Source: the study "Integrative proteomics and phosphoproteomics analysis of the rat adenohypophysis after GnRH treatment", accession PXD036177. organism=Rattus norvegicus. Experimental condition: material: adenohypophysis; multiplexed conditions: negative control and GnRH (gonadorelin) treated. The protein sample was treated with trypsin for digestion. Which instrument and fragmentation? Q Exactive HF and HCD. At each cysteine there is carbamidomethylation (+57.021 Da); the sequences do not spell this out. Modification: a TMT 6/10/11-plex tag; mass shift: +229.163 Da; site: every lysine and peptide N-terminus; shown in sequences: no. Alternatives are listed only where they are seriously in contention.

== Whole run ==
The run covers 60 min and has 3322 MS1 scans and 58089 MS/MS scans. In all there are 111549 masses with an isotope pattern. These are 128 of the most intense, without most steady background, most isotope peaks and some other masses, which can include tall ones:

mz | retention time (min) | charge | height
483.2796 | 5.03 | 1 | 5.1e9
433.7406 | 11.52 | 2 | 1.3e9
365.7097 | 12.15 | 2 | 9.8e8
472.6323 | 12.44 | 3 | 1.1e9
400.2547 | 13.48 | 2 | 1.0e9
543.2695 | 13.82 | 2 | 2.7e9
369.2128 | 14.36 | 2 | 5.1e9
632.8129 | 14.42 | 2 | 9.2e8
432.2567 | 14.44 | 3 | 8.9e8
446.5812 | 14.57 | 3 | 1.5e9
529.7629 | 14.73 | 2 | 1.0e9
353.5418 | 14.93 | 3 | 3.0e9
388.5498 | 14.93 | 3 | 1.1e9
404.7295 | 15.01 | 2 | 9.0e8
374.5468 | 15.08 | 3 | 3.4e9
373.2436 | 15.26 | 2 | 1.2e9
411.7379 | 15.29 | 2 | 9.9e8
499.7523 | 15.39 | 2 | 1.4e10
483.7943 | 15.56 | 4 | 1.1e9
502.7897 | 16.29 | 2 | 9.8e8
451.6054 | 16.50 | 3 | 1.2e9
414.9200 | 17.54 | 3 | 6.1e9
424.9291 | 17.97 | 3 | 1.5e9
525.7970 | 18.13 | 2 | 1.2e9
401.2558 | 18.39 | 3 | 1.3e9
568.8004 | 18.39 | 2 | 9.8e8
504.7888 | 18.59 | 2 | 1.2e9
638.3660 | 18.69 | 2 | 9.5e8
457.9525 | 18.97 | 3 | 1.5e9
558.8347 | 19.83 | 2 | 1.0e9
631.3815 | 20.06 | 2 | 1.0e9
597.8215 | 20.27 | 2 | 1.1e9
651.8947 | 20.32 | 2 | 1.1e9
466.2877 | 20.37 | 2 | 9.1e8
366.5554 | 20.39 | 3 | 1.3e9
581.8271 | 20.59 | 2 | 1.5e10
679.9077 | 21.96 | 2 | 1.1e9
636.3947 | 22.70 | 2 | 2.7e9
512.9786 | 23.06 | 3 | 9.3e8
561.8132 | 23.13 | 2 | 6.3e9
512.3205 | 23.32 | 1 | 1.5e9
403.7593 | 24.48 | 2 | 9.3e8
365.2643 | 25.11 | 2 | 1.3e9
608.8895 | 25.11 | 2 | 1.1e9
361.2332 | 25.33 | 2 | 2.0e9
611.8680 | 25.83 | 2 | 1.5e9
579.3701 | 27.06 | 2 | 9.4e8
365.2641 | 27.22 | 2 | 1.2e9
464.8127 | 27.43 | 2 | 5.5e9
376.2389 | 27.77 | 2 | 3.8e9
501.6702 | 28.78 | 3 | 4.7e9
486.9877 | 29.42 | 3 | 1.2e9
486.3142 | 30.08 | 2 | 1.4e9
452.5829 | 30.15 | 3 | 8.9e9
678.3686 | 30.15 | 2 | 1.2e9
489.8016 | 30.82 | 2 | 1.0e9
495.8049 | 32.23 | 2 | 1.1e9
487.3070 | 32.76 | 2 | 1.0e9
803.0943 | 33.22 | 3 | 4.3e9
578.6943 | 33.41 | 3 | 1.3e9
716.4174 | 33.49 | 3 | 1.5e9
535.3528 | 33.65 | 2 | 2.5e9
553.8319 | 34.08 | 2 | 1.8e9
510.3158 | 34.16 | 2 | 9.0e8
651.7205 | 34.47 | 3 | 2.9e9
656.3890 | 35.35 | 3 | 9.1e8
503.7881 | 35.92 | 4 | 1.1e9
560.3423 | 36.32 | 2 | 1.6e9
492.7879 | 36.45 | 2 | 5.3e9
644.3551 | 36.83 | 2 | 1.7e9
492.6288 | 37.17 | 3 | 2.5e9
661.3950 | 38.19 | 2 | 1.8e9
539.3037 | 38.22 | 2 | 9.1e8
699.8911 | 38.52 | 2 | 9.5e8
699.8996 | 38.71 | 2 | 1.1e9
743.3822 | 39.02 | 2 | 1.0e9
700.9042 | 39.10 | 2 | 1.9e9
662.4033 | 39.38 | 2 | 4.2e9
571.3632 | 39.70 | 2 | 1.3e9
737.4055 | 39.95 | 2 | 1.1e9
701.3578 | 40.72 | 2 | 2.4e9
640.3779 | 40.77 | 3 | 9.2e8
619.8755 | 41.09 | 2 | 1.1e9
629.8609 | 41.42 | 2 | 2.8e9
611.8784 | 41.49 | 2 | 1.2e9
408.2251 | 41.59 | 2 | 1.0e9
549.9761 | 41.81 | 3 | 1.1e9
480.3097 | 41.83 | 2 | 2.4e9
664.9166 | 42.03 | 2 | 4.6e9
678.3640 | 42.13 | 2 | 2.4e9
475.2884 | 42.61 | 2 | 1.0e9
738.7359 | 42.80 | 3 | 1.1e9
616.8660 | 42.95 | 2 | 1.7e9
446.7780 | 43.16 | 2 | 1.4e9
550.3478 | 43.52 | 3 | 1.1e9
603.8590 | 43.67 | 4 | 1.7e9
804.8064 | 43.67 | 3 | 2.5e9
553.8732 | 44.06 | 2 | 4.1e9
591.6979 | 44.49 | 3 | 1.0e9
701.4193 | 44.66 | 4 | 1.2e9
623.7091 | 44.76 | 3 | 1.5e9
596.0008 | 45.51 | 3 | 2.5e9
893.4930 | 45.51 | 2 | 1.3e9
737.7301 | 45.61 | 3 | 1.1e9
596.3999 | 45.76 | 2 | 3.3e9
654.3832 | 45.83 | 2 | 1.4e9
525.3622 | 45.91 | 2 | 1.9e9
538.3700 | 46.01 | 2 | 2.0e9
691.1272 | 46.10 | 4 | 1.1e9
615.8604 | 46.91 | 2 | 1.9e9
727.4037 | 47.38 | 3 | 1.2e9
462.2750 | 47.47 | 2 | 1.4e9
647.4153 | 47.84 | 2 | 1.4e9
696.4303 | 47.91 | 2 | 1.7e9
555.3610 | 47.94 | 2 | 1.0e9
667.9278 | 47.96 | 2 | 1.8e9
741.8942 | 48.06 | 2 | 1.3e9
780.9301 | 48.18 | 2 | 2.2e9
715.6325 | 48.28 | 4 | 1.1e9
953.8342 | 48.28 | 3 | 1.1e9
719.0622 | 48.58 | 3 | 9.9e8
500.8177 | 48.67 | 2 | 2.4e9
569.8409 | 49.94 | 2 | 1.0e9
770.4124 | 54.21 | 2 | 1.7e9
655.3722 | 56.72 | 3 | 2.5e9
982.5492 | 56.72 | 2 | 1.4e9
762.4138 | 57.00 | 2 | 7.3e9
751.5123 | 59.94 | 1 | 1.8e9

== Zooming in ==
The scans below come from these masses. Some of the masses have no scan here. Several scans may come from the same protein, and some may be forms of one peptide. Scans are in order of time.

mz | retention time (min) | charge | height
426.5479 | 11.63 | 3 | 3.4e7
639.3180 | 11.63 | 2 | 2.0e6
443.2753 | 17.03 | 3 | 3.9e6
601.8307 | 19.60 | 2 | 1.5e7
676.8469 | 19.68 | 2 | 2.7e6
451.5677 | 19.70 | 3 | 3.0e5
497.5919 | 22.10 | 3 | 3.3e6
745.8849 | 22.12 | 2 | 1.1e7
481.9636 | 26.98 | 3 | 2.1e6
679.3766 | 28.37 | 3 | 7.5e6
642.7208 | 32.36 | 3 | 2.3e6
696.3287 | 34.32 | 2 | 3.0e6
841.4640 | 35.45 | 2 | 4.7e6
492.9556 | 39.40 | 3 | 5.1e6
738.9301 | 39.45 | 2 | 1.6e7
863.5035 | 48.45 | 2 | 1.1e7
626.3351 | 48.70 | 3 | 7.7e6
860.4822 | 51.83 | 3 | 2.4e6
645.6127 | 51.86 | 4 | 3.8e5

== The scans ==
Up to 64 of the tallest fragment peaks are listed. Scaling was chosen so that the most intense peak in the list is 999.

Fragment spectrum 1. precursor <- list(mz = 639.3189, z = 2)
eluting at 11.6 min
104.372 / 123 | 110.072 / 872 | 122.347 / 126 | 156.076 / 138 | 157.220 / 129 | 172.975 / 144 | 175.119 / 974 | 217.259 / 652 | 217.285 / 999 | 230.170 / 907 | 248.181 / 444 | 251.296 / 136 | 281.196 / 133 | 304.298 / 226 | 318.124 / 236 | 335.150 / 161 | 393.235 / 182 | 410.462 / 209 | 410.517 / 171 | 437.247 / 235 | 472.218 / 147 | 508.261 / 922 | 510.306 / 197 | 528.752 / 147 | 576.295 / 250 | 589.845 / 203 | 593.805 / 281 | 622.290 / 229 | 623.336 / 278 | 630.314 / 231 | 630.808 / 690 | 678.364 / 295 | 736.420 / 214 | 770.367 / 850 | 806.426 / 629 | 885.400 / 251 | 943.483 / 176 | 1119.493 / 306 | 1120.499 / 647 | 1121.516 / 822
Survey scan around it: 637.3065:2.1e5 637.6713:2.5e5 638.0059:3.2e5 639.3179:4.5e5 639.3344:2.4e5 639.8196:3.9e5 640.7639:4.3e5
Fragment ions:
* 110.07 = immonium H
* 175.12 = y1
* 230.17 = tag ion
* 318.12 = y2-NH3
* 335.15 = y2
* 393.24 = b1
* 508.26 = b2
* 630.31 = p-H2O++
* 630.81 = p-NH3++
* 678.36 = b4
* 770.37 = y6
* 806.43 = b5
* 885.40 = y7
* 943.48 = b6
Candidates:
- YDAVQHCR (confidence 99%)
From: Choline-phosphate cytidylyltransferase A (Pcyt1a, P19836)

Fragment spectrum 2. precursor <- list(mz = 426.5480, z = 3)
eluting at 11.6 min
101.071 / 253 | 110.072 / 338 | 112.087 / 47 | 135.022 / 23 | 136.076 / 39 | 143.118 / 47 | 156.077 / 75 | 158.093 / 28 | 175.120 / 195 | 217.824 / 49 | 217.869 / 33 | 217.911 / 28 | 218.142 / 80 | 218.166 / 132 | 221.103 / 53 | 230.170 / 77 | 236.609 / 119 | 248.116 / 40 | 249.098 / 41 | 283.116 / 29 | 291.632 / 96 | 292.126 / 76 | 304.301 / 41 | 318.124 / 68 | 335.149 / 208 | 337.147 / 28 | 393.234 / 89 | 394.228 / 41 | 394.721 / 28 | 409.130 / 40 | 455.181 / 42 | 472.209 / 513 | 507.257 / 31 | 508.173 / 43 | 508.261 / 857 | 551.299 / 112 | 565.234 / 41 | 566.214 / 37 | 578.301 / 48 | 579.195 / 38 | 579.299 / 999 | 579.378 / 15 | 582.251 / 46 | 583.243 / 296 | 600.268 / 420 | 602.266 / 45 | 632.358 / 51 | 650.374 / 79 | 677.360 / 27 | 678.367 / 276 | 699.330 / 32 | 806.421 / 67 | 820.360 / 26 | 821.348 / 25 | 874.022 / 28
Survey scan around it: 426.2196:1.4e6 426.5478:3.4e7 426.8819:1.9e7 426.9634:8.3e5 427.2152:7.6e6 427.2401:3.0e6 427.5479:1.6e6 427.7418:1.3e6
The same neutral mass as scan 1, at another charge and at about the same time. The peaks in common include that scan's b1, b2, b4, b5, y1 and y2.
Fragment ions:
* 101.07 = immonium Q
* 110.07 = immonium H
* 112.09 = immonium R-NH3
* 136.08 = immonium Y
* 158.09 = y1-NH3
* 175.12 = y1
* 230.17 = tag ion
* 236.61 = y3++
* 292.13 = y4-NH3++
* 318.12 = y2-NH3
* 335.15 = y2
* 393.23 = b1
* 455.18 = y3-NH3
* 472.21 = y3
* 508.26 = b2
* 551.30 = a3
* 579.30 = b3
* 583.24 = y4-NH3
* 600.27 = y4
* 650.37 = a4
* 678.37 = b4
* 699.33 = y5
* 806.42 = b5
Candidates:
- YDAVQHCR (confidence 99%)
From: Choline-phosphate cytidylyltransferase A (Pcyt1a, P19836)

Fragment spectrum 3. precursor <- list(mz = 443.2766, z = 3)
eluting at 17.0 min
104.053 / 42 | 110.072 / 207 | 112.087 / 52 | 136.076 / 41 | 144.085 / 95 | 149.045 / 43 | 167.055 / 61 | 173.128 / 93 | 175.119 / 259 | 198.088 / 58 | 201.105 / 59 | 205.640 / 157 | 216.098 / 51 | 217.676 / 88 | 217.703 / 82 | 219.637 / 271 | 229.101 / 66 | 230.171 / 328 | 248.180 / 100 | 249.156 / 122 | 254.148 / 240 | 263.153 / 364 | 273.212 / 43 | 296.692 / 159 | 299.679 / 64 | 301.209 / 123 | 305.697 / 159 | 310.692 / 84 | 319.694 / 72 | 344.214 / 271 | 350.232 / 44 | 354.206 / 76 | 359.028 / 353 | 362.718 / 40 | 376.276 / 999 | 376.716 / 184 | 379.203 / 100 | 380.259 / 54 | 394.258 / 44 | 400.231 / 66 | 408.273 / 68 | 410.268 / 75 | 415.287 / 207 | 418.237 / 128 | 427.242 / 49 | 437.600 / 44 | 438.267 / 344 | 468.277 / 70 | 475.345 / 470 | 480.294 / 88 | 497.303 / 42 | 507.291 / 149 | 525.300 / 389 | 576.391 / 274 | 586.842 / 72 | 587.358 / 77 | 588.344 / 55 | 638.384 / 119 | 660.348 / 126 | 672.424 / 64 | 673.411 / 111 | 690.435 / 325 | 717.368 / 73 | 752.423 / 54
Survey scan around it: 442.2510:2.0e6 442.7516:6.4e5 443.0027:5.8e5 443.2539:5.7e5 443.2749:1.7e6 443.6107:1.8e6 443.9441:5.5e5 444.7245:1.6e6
Fragment ions:
* 110.07 = immonium H
* 198.09 = internal-NT-H2O
* 216.10 = internal-NT
* 219.64 = b2++
* 230.17 = tag ion
* 254.15 = b3-H2O++
* 263.15 = b3++
* 273.21 = a1
* 301.21 = b1
* 310.69 = b4-H2O++
* 319.69 = b4++
* 376.28 = y1
* 376.72 = b5++
* 410.27 = a2
* 418.24 = b6-H2O++
* 427.24 = b6++
* 437.60 = p-NH3+++
* 438.27 = b2
* 475.35 = y2
* 497.30 = a3
* 507.29 = b3-H2O
* 525.30 = b3
* 576.39 = y3
* 638.38 = b4
* 672.42 = y4-H2O
* 673.41 = y4-NH3
* 690.44 = y4
* 752.42 = b5
Candidates:
- AHSLNTVK (confidence 99%)
From: A-kinase anchor protein 10, mitochondrial (Akap10, A0A8I6ABZ8)

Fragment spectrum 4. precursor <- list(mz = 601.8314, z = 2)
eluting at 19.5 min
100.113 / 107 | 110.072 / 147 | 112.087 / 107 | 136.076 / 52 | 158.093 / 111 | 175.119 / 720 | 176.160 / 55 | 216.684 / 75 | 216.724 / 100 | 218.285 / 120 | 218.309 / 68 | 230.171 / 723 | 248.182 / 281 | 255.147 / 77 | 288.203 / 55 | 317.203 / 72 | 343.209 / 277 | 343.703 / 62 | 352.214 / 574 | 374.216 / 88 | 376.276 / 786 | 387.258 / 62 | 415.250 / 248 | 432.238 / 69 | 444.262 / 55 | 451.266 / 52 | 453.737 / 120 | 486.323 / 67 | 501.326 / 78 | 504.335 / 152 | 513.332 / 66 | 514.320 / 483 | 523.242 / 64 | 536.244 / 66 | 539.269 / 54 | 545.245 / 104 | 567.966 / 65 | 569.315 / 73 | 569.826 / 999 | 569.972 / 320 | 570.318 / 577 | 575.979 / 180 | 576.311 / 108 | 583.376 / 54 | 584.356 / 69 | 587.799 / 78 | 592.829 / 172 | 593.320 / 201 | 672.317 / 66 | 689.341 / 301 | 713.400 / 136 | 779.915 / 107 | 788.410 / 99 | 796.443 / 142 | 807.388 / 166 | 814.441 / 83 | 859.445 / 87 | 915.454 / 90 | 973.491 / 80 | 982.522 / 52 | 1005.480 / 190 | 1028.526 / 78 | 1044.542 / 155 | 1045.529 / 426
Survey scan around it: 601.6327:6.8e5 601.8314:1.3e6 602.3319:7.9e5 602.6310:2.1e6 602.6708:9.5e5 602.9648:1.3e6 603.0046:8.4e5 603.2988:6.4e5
Fragment ions:
* 112.09 = immonium R-NH3
* 158.09 = y1-NH3
* 175.12 = y1
* 230.17 = tag ion
* 288.20 = y2
* 387.26 = a2
* 415.25 = b2
* 486.32 = a3
* 514.32 = b3
* 592.83 = p-H2O++
* 593.32 = p-NH3++
* 672.32 = y6-NH3
* 689.34 = y6
* 788.41 = y7
* 859.45 = y8
* 915.45 = b7
Candidates:
- NAVPSCGLR (confidence 99%)
From: Nucleoside-triphosphatase, cancer-related (Ntpcr, A0A8I6GIM3)

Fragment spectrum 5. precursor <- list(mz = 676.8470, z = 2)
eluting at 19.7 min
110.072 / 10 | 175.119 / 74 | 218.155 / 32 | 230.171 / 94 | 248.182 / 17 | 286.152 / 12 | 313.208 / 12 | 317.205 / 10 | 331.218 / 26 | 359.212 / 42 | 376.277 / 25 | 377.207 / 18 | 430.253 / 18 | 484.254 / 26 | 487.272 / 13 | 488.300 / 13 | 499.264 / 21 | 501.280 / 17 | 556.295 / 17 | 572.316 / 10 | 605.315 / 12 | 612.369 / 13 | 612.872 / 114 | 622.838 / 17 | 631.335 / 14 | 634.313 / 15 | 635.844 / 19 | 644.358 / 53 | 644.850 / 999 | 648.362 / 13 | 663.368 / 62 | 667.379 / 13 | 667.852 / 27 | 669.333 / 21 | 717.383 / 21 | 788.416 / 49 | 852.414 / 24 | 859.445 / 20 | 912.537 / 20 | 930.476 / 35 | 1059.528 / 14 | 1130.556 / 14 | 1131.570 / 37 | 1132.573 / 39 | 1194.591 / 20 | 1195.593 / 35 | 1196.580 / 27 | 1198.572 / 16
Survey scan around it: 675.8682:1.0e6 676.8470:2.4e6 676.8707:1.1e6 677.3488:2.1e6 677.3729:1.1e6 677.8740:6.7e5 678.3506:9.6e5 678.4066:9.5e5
Fragment ions:
* 175.12 = y1
* 230.17 = tag ion
* 286.15 = y2-NH3
* 331.22 = a1
* 359.21 = b1
* 430.25 = b2
* 484.25 = y4-NH3
* 487.27 = b3
* 501.28 = y4
* 572.32 = y5
* 634.31 = b4
* 644.85 = p-CH4SO++
* 717.38 = b5-CH4SO
* 788.42 = b6-CH4SO
* 852.41 = b6
* 859.45 = y8-CH4SO
* 930.48 = y9-CH4SO
Candidates:
- EAGM[Oxidation]FAPTQR (confidence 90%)
From: Choline-phosphate cytidylyltransferase A (Pcyt1a, P19836)

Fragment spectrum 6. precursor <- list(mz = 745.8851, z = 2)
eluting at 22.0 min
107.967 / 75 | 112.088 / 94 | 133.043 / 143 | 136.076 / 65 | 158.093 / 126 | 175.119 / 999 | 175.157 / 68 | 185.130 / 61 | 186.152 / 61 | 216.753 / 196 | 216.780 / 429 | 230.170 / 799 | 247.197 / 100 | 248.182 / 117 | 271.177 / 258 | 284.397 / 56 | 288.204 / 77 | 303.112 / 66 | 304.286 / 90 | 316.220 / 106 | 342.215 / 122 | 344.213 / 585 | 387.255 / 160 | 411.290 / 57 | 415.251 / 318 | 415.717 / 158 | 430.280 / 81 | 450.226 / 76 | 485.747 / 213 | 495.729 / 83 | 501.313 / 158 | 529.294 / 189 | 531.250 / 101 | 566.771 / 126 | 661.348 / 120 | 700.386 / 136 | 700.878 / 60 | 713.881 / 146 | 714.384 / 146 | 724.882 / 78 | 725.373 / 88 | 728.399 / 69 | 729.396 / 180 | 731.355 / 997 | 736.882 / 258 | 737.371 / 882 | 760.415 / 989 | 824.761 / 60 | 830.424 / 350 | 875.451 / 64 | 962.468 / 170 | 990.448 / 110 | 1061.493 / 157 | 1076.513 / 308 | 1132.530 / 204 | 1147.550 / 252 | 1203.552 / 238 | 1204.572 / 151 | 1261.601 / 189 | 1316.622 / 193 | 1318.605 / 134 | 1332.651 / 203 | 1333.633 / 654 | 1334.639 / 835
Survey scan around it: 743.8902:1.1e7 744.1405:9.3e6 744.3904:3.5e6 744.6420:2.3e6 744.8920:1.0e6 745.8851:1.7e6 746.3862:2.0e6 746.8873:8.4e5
Fragment ions:
* 112.09 = immonium R-NH3
* 133.04 = immonium C(cam)
* 158.09 = y1-NH3
* 175.12 = y1
* 185.13 = internal-AL
* 230.17 = tag ion
* 271.18 = y2-NH3
* 288.20 = y2
* 303.11 = internal-CAA
* 316.22 = a1
* 342.22 = y3-NH3
* 344.21 = b1
* 387.26 = a2
* 415.25 = b2
* 430.28 = y4
* 501.31 = y5
* 529.29 = b3
* 661.35 = y6
* 731.36 = b5
* 736.88 = p-H2O++
* 737.37 = p-NH3++
* 760.42 = y7
* 830.42 = b6
* 875.45 = y8
* 962.47 = y9
* 990.45 = b7
* 1061.49 = b8
* 1076.51 = y10
* 1132.53 = b9
* 1147.55 = y11
* 1203.55 = b10
Candidates:
- NANSDVCAAALR (confidence 99%)
From: Proline-, glutamic acid- and leucine-rich protein 1 (Pelp1, A0A0G2JSQ9)

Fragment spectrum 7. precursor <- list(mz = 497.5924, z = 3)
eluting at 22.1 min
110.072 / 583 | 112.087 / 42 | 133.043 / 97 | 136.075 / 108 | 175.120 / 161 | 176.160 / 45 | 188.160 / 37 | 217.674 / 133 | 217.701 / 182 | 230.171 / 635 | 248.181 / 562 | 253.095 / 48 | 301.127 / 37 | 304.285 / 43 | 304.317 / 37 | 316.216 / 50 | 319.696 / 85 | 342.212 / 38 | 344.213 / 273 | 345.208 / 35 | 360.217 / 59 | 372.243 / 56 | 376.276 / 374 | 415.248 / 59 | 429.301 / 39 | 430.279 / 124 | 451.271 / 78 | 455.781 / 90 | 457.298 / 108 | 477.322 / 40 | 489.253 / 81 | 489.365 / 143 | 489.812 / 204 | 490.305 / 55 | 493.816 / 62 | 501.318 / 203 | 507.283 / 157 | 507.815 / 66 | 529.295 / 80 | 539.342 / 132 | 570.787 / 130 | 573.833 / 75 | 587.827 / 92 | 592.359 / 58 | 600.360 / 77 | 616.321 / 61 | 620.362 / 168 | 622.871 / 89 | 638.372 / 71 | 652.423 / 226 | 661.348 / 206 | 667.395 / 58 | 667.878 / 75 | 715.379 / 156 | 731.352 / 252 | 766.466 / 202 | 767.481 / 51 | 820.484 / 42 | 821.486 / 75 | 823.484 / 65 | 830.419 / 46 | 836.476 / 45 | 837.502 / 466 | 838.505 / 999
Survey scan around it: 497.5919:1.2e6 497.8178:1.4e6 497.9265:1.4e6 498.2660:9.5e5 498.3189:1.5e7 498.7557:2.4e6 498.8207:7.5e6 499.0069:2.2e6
The same neutral mass as scan 6, at another charge and at about the same time. Shared peaks include that scan's b2, b3, b5, b6, y1, y4, y5 and y6.
Fragment ions:
* 112.09 = immonium R-NH3
* 133.04 = immonium C(cam)
* 175.12 = y1
* 230.17 = tag ion
* 316.22 = a1
* 342.21 = y3-NH3
* 344.21 = b1
* 415.25 = b2
* 430.28 = y4
* 501.32 = y5
* 529.30 = b3
* 616.32 = b4
* 661.35 = y6
* 731.35 = b5
* 830.42 = b6
Candidates:
- NANSDVCAAALR (confidence 99%)
From: Proline-, glutamic acid- and leucine-rich protein 1 (Pelp1, A0A0G2JSQ9)

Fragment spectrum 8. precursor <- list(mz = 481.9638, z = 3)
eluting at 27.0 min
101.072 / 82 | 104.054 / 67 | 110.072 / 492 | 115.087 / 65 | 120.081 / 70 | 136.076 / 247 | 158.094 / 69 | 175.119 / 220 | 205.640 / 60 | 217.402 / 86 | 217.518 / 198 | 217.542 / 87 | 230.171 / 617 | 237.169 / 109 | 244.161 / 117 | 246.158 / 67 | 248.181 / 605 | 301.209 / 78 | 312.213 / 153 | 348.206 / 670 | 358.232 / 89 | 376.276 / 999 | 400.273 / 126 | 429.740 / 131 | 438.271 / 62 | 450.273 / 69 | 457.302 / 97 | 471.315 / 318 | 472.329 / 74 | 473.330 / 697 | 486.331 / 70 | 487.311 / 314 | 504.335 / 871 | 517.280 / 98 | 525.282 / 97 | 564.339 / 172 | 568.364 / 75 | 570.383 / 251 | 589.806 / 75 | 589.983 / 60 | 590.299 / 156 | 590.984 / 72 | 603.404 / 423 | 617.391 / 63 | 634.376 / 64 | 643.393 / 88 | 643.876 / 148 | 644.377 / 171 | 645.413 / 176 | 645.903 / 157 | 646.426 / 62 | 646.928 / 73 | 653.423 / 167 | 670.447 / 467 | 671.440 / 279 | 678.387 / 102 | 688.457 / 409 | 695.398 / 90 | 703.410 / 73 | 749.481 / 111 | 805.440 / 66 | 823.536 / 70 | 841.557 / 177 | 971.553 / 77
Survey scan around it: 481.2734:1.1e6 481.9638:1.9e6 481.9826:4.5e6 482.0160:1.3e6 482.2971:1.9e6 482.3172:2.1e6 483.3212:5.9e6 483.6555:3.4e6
Fragment ions:
* 136.08 = immonium Y
* 230.17 = tag ion
* 237.17 = y2++
* 348.21 = b4++
* 376.28 = y1
* 429.74 = b5++
* 473.33 = y2
* 678.39 = b4-NH3
* 695.40 = b4
* 749.48 = y4
* 971.55 = b6
Candidates:
- RPPDYIPK (confidence 85%)
From: Afadin (Afdn, O35889)

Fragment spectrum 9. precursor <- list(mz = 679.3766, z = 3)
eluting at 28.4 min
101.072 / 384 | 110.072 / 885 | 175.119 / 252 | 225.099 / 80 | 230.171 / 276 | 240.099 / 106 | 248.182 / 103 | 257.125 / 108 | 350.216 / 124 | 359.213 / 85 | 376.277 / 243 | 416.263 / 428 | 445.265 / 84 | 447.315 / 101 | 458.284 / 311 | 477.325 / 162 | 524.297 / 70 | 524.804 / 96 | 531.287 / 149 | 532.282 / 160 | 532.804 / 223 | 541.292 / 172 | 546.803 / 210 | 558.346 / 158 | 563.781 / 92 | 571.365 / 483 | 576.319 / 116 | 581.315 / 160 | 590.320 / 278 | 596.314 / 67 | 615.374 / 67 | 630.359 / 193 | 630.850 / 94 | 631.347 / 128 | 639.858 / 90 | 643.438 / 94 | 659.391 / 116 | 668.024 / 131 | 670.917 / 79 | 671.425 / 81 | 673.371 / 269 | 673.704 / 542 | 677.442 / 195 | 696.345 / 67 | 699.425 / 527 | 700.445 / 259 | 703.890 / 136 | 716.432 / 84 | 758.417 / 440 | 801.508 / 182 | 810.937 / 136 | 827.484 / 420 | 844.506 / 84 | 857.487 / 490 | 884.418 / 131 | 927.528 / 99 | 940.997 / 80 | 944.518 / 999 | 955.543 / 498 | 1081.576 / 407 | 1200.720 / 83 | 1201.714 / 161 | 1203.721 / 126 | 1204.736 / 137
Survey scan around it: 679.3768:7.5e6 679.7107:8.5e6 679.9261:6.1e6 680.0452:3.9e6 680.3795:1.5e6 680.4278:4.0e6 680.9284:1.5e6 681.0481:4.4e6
Fragment ions:
* 101.07 = immonium Q
* 110.07 = immonium H
* 175.12 = y1
* 225.10 = internal-HS
* 230.17 = tag ion
* 257.13 = internal-QQ
* 359.21 = b1
* 416.26 = y3
* 458.28 = b2
* 531.29 = y4
* 532.28 = y9-H2O++
* 541.29 = y9++
* 546.80 = b7++
* 571.37 = b3
* 581.32 = b8-H2O++
* 590.32 = b8++
* 596.31 = y10-H2O++
* 630.36 = y5
* 630.85 = b9-H2O++
* 631.35 = b9-NH3++
* 639.86 = b9++
* 673.37 = p-H2O+++
* 673.70 = p-NH3+++
* 699.43 = b4
* 703.89 = b10++
* 758.42 = y6
* 810.94 = b12++
* 827.48 = b5
* 857.49 = y7
* 944.52 = y8
* 955.54 = b6
* 1081.58 = y9
Candidates:
- EVLQQQHSVQVDQLR (confidence 99%)
From: NF-kappa-B essential modulator (Ikbkg, Q6TMG5)
Probably co-isolated: GSAITGPVAK, 2+, precursor 679.93. Ions: y1 376.28, b3 445.27, y2 447.32, b4 558.35, y4 643.44, b5 659.39, y6 801.51

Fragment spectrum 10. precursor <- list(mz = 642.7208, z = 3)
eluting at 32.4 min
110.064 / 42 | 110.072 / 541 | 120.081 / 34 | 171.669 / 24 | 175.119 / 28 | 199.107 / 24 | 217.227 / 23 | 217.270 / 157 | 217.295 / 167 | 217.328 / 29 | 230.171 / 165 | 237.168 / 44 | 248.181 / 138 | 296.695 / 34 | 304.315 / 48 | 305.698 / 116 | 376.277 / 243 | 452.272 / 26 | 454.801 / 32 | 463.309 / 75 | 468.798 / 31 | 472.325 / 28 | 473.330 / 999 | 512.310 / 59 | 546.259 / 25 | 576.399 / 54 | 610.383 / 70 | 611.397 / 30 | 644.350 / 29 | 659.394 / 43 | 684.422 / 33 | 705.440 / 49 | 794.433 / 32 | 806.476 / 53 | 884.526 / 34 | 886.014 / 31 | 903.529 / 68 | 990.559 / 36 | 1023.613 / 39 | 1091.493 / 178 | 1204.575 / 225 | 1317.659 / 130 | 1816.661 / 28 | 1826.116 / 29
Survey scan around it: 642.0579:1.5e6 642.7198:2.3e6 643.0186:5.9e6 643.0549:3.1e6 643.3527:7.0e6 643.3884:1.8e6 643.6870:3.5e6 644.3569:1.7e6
Fragment ions:
* 230.17 = tag ion
* 376.28 = y1
* 452.27 = y6++
* 463.31 = y2
* 468.80 = b7++
* 512.31 = b8++
* 576.40 = y3
* 705.44 = y4
* 806.48 = y5
* 903.53 = y6
* 990.56 = y7
* 1023.61 = b8
Candidates:
- RAPSPVVSPTELSK (confidence 99%)
From: SH3 and multiple ankyrin repeat domains protein 2 (Shank2, Q9QX74)

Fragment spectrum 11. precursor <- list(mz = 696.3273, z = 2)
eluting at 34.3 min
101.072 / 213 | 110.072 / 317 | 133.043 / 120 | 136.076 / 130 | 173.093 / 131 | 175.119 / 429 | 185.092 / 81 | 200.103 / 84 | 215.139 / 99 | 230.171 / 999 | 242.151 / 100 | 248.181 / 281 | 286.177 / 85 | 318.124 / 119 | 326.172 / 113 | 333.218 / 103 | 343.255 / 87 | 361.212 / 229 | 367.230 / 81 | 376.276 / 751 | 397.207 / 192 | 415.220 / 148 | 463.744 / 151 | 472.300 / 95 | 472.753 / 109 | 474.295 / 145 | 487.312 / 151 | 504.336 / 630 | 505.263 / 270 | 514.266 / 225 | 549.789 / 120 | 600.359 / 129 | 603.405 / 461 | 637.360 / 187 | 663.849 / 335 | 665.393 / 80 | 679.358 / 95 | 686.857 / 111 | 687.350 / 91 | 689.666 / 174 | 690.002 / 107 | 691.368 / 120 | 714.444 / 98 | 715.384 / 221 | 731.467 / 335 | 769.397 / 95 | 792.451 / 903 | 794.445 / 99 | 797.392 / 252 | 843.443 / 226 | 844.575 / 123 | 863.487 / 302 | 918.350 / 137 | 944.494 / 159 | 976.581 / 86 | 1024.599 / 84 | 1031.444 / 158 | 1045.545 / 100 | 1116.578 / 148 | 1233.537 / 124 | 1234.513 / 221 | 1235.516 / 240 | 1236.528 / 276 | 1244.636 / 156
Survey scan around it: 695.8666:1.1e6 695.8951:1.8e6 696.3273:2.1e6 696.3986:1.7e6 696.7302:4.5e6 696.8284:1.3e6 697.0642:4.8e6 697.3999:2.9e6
Fragment ions:
* 133.04 = immonium C(cam)
* 136.08 = immonium Y
* 175.12 = y1
* 230.17 = tag ion
* 318.12 = y2-NH3
* 333.22 = a1
* 361.21 = b1
* 474.30 = b2
* 637.36 = b3
* 769.40 = a4
* 797.39 = b4
* 1031.44 = y7
Candidates:
- MLYCPYCR (confidence 90%)
From: Glypican 6 (Gpc6, A0ABK0M181)
Probably co-isolated: LEQDQTTAQLQVQK, 3+, precursor 696.73. Ions: y1 376.28, b2 472.30, y2 504.34, b3 600.36, y3 603.41, b4 715.38, y4 731.47, b5 843.44, b6 944.49, b7 1045.55, b8 1116.58, b9 1244.64

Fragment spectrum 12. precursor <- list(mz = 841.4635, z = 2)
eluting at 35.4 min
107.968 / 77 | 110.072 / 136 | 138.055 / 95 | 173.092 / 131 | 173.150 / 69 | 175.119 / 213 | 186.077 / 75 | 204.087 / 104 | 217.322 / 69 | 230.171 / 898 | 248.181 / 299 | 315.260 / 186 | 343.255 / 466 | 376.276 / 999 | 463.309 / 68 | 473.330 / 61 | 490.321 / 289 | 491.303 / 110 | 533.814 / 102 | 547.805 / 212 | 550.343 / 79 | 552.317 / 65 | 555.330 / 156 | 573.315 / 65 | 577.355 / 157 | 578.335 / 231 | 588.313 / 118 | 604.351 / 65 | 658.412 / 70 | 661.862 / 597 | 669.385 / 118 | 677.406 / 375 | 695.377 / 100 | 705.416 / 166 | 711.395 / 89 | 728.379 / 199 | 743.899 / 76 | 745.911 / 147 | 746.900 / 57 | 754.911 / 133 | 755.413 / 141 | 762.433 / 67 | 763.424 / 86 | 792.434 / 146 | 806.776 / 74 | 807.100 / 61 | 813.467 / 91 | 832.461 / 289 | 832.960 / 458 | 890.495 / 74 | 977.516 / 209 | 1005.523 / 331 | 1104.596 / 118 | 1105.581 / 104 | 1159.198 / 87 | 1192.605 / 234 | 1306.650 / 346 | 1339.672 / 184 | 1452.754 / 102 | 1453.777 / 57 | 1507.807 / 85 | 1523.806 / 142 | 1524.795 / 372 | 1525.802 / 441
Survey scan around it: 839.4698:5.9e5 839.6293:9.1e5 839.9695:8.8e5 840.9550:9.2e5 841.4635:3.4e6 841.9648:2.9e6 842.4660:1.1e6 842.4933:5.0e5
Fragment ions:
* 230.17 = tag ion
* 315.26 = a1
* 343.26 = b1
* 376.28 = y1
* 490.32 = b2
* 491.30 = y2
* 577.36 = b3
* 578.34 = y3
* 677.41 = y4
* 705.42 = b4
* 762.43 = b5
* 792.43 = y5
* 832.46 = p-H2O++
* 832.96 = p-NH3++
* 890.50 = b6
* 977.52 = y7
* 1005.52 = b7
* 1104.60 = b8
* 1105.58 = y8
* 1192.61 = y9
* 1306.65 = b10
* 1339.67 = y10
Candidates:
- LFSQGQDVSDK (confidence 99%)
From: Afadin (Afdn, O35889)

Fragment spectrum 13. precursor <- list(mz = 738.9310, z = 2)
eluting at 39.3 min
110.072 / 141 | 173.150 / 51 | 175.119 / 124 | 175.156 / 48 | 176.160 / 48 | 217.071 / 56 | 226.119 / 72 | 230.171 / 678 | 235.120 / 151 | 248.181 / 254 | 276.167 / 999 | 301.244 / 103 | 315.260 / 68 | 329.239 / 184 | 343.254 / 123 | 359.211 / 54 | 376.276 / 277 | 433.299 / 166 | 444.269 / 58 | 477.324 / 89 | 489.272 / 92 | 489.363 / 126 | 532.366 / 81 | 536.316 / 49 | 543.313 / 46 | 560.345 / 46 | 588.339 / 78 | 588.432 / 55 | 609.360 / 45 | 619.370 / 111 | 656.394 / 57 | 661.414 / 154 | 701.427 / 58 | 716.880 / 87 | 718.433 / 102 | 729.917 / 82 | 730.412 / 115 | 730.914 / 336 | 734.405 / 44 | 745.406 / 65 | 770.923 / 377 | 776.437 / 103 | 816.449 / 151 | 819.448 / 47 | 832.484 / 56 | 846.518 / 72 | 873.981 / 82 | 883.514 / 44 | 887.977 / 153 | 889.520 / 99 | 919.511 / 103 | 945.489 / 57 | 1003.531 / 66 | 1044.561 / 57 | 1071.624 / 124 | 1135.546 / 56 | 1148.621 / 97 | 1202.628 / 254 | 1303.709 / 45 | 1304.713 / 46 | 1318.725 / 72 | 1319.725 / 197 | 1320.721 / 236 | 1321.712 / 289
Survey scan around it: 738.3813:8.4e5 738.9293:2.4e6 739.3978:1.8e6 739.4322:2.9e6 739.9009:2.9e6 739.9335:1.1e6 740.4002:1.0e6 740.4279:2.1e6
Fragment ions:
* 230.17 = tag ion
* 301.24 = a1
* 329.24 = b1
* 376.28 = y1
* 433.30 = y2
* 489.27 = b2
* 532.37 = y3
* 560.35 = a3
* 588.34 = b3
* 661.41 = y4
* 701.43 = b4
* 730.41 = p-NH3++
* 776.44 = y5
* 816.45 = b5
* 889.52 = y6
* 945.49 = b6
* 1044.56 = b7
* 1148.62 = y8
Candidates:
- VCVIDEVGK (confidence 99%)
From: Nucleoside-triphosphatase, cancer-related (Ntpcr, A0A8I6GIM3)

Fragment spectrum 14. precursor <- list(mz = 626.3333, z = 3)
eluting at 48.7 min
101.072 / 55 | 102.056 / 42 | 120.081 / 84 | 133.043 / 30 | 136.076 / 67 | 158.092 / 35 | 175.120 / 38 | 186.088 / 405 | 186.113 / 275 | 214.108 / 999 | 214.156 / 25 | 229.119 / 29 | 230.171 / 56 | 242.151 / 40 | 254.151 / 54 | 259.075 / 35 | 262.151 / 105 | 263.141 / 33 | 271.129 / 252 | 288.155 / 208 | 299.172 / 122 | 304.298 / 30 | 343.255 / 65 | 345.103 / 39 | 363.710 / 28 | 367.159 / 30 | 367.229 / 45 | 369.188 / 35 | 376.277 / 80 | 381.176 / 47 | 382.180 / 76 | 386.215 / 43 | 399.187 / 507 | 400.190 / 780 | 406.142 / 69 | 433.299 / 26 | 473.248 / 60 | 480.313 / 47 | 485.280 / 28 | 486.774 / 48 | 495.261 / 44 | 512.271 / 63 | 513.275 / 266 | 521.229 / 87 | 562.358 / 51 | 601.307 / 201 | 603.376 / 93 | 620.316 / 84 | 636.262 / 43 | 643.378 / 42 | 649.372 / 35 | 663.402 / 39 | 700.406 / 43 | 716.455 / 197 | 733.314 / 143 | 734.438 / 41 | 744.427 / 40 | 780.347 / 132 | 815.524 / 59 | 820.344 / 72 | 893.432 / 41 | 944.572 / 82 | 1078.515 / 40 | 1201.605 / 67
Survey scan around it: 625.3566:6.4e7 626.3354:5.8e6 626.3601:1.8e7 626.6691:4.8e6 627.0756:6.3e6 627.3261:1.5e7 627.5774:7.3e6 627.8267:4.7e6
Fragment ions:
* 102.06 = immonium E
* 136.08 = immonium Y
* 158.09 = y1-NH3
* 175.12 = y1
* 230.17 = tag ion
* 262.15 = y2
* 343.26 = b1
* 367.16 = y7++
* 521.23 = y5
* 603.38 = b3
* 636.26 = y6
* 716.46 = b4
* 733.31 = y7
* 815.52 = b5
* 820.34 = y8
* 944.57 = b6
Candidates:
- LPYLVELSPDGSDSR (confidence 99%)
From: a variant or close relative of Afadin (Afdn, O35889)
Probably co-isolated: HLYTLDGGDIINALCFSPNR, 4+, precursor 627.08. Ions: y3 386.22, y4 473.25, b2 480.31, y5 620.32, b3 643.38, b4 744.43, y6 780.35, y7 893.43, y9 1078.52, b9 1201.61

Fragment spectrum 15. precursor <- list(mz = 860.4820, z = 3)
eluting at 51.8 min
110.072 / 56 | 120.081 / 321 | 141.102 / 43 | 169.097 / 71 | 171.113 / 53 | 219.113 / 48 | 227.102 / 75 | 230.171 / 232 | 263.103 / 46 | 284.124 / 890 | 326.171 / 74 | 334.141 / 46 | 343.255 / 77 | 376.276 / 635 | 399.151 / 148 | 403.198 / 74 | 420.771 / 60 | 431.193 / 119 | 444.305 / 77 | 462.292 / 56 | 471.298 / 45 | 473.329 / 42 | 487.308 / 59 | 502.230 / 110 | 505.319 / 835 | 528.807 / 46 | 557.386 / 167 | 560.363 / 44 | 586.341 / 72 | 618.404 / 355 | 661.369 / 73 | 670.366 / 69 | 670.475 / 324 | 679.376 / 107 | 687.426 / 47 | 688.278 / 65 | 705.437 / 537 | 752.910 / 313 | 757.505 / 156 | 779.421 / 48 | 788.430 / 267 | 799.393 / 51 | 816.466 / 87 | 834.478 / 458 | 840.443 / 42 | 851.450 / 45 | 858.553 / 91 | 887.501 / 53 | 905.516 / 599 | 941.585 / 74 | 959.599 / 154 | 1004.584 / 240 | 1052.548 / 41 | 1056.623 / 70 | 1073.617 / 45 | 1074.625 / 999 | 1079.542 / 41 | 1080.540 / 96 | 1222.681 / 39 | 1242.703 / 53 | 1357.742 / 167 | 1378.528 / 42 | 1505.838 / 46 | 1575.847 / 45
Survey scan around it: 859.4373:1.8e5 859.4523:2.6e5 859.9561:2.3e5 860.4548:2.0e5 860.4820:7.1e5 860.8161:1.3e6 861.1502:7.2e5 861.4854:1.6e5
Fragment ions:
* 120.08 = immonium F
* 141.10 = internal-PA-CO
* 169.10 = internal-PA
* 171.11 = internal-AV
* 219.11 = internal-FA
* 230.17 = tag ion
* 263.10 = internal-DF
* 284.12 = internal-DPA
* 334.14 = internal-ADF
* 376.28 = y1
* 399.15 = internal-DPAD
* 431.19 = internal-PADF
* 444.31 = b2
* 487.31 = y2-H2O
* 502.23 = internal-PADFA
* 505.32 = y2
* 557.39 = b3
* 618.40 = y3
* 670.48 = b4
* 687.43 = y4-H2O
* 705.44 = y4
* 757.51 = b5
* 816.47 = y5-H2O
* 834.48 = y5
* 858.55 = b6
* 887.50 = y6-H2O
* 905.52 = y6
* 941.59 = b7-H2O
* 959.60 = b7
* 1004.58 = y7
* 1056.62 = b8-H2O
* 1074.63 = b8
* 1222.68 = y9
* 1357.74 = b11
* 1575.85 = b13
Candidates:
- TILLSTTDPADFAVAESLEK (confidence 99%)
From: Afadin (Afdn, O35889)

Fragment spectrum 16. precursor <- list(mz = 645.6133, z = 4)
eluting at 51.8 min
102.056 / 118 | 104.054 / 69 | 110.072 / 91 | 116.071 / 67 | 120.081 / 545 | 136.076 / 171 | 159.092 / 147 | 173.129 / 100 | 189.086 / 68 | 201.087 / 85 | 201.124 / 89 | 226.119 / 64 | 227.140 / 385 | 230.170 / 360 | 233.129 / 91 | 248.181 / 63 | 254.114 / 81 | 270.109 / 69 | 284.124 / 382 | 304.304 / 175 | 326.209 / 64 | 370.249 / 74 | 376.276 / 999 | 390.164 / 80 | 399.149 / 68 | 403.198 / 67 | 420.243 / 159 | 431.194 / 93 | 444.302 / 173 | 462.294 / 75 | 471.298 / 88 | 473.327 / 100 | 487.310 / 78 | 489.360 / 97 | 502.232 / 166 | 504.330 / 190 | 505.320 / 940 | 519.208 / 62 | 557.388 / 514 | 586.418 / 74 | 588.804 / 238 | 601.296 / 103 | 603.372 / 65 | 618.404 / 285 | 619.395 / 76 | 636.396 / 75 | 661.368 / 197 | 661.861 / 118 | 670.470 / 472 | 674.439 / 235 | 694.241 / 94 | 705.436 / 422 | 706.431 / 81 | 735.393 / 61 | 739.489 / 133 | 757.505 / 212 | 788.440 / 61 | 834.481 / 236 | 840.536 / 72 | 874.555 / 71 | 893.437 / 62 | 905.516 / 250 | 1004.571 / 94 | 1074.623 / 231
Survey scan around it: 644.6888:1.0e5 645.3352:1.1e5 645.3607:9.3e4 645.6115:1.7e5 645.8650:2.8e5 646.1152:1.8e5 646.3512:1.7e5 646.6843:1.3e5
The same neutral mass as scan 15, at another charge and at about the same time. Shared peaks include scan 15's b5, b8, y1, y2, y3, y4, y5 and y6.
Fragment ions:
* 102.06 = immonium E
* 120.08 = immonium F
* 173.13 = internal-LS-CO
* 189.09 = internal-ST
* 201.09 = internal-AE
* 201.12 = internal-LS
* 230.17 = tag ion
* 284.12 = internal-DPA
* 376.28 = y1
* 399.15 = internal-DPAD
* 431.19 = internal-PADF
* 444.30 = b2
* 487.31 = y2-H2O
* 502.23 = internal-PADFA
* 505.32 = y2
* 557.39 = b3
* 601.30 = internal-PADFAV
* 618.40 = y3
* 670.47 = b4
* 705.44 = y4
* 739.49 = b5-H2O
* 757.51 = b5
* 834.48 = y5
* 840.54 = b6-H2O
* 905.52 = y6
* 1074.62 = b8
Candidates:
- TILLSTTDPADFAVAESLEK (confidence 99%)
From: Afadin (Afdn, O35889)

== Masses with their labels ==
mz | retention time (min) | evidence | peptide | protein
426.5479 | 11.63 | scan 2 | YDAVQHCR | Pcyt1a
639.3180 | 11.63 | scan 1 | YDAVQHCR | Pcyt1a
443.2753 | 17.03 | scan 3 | AHSLNTVK | Akap10
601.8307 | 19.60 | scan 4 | NAVPSCGLR | Ntpcr
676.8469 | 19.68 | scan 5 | EAGM[Oxidation]FAPTQR | Pcyt1a
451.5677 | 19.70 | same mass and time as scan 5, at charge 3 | EAGM[Oxidation]FAPTQR | Pcyt1a
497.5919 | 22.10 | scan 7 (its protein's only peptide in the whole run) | NANSDVCAAALR | Pelp1 (rests on one peptide)
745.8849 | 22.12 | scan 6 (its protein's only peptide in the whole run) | NANSDVCAAALR | Pelp1 (rests on one peptide)
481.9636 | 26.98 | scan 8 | RPPDYIPK | Afdn
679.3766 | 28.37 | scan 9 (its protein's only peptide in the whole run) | EVLQQQHSVQVDQLR | Ikbkg (rests on one peptide)
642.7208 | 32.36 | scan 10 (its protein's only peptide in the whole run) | RAPSPVVSPTELSK | Shank2 (rests on one peptide)
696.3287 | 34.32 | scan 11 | MLYCPYCR | Gpc6
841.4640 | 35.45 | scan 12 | LFSQGQDVSDK | Afdn
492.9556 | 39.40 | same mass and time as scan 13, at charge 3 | VCVIDEVGK | Ntpcr
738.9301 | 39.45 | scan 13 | VCVIDEVGK | Ntpcr
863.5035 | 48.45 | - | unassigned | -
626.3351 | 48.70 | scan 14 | LPYLVELSPDGSDSR | a variant or close relative of Afdn
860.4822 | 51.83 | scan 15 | TILLSTTDPADFAVAESLEK | Afdn
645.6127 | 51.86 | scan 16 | TILLSTTDPADFAVAESLEK | Afdn

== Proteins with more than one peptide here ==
- Scans 1, 2 and 5: 2 peptides of Choline-phosphate cytidylyltransferase A (Pcyt1a, P19836). These scans cover residues 133-140 and 187-196 of its 367 residues.
- Scans 4 and 13: 2 peptides of Nucleoside-triphosphatase, cancer-related (Ntpcr, A0A8I6GIM3). These scans cover residues 159-167 and 170-178 of its 251 residues.
- Scans 8, 12, 14, 15 and 16: 4 peptides of Afadin (Afdn, O35889) or of its close relatives.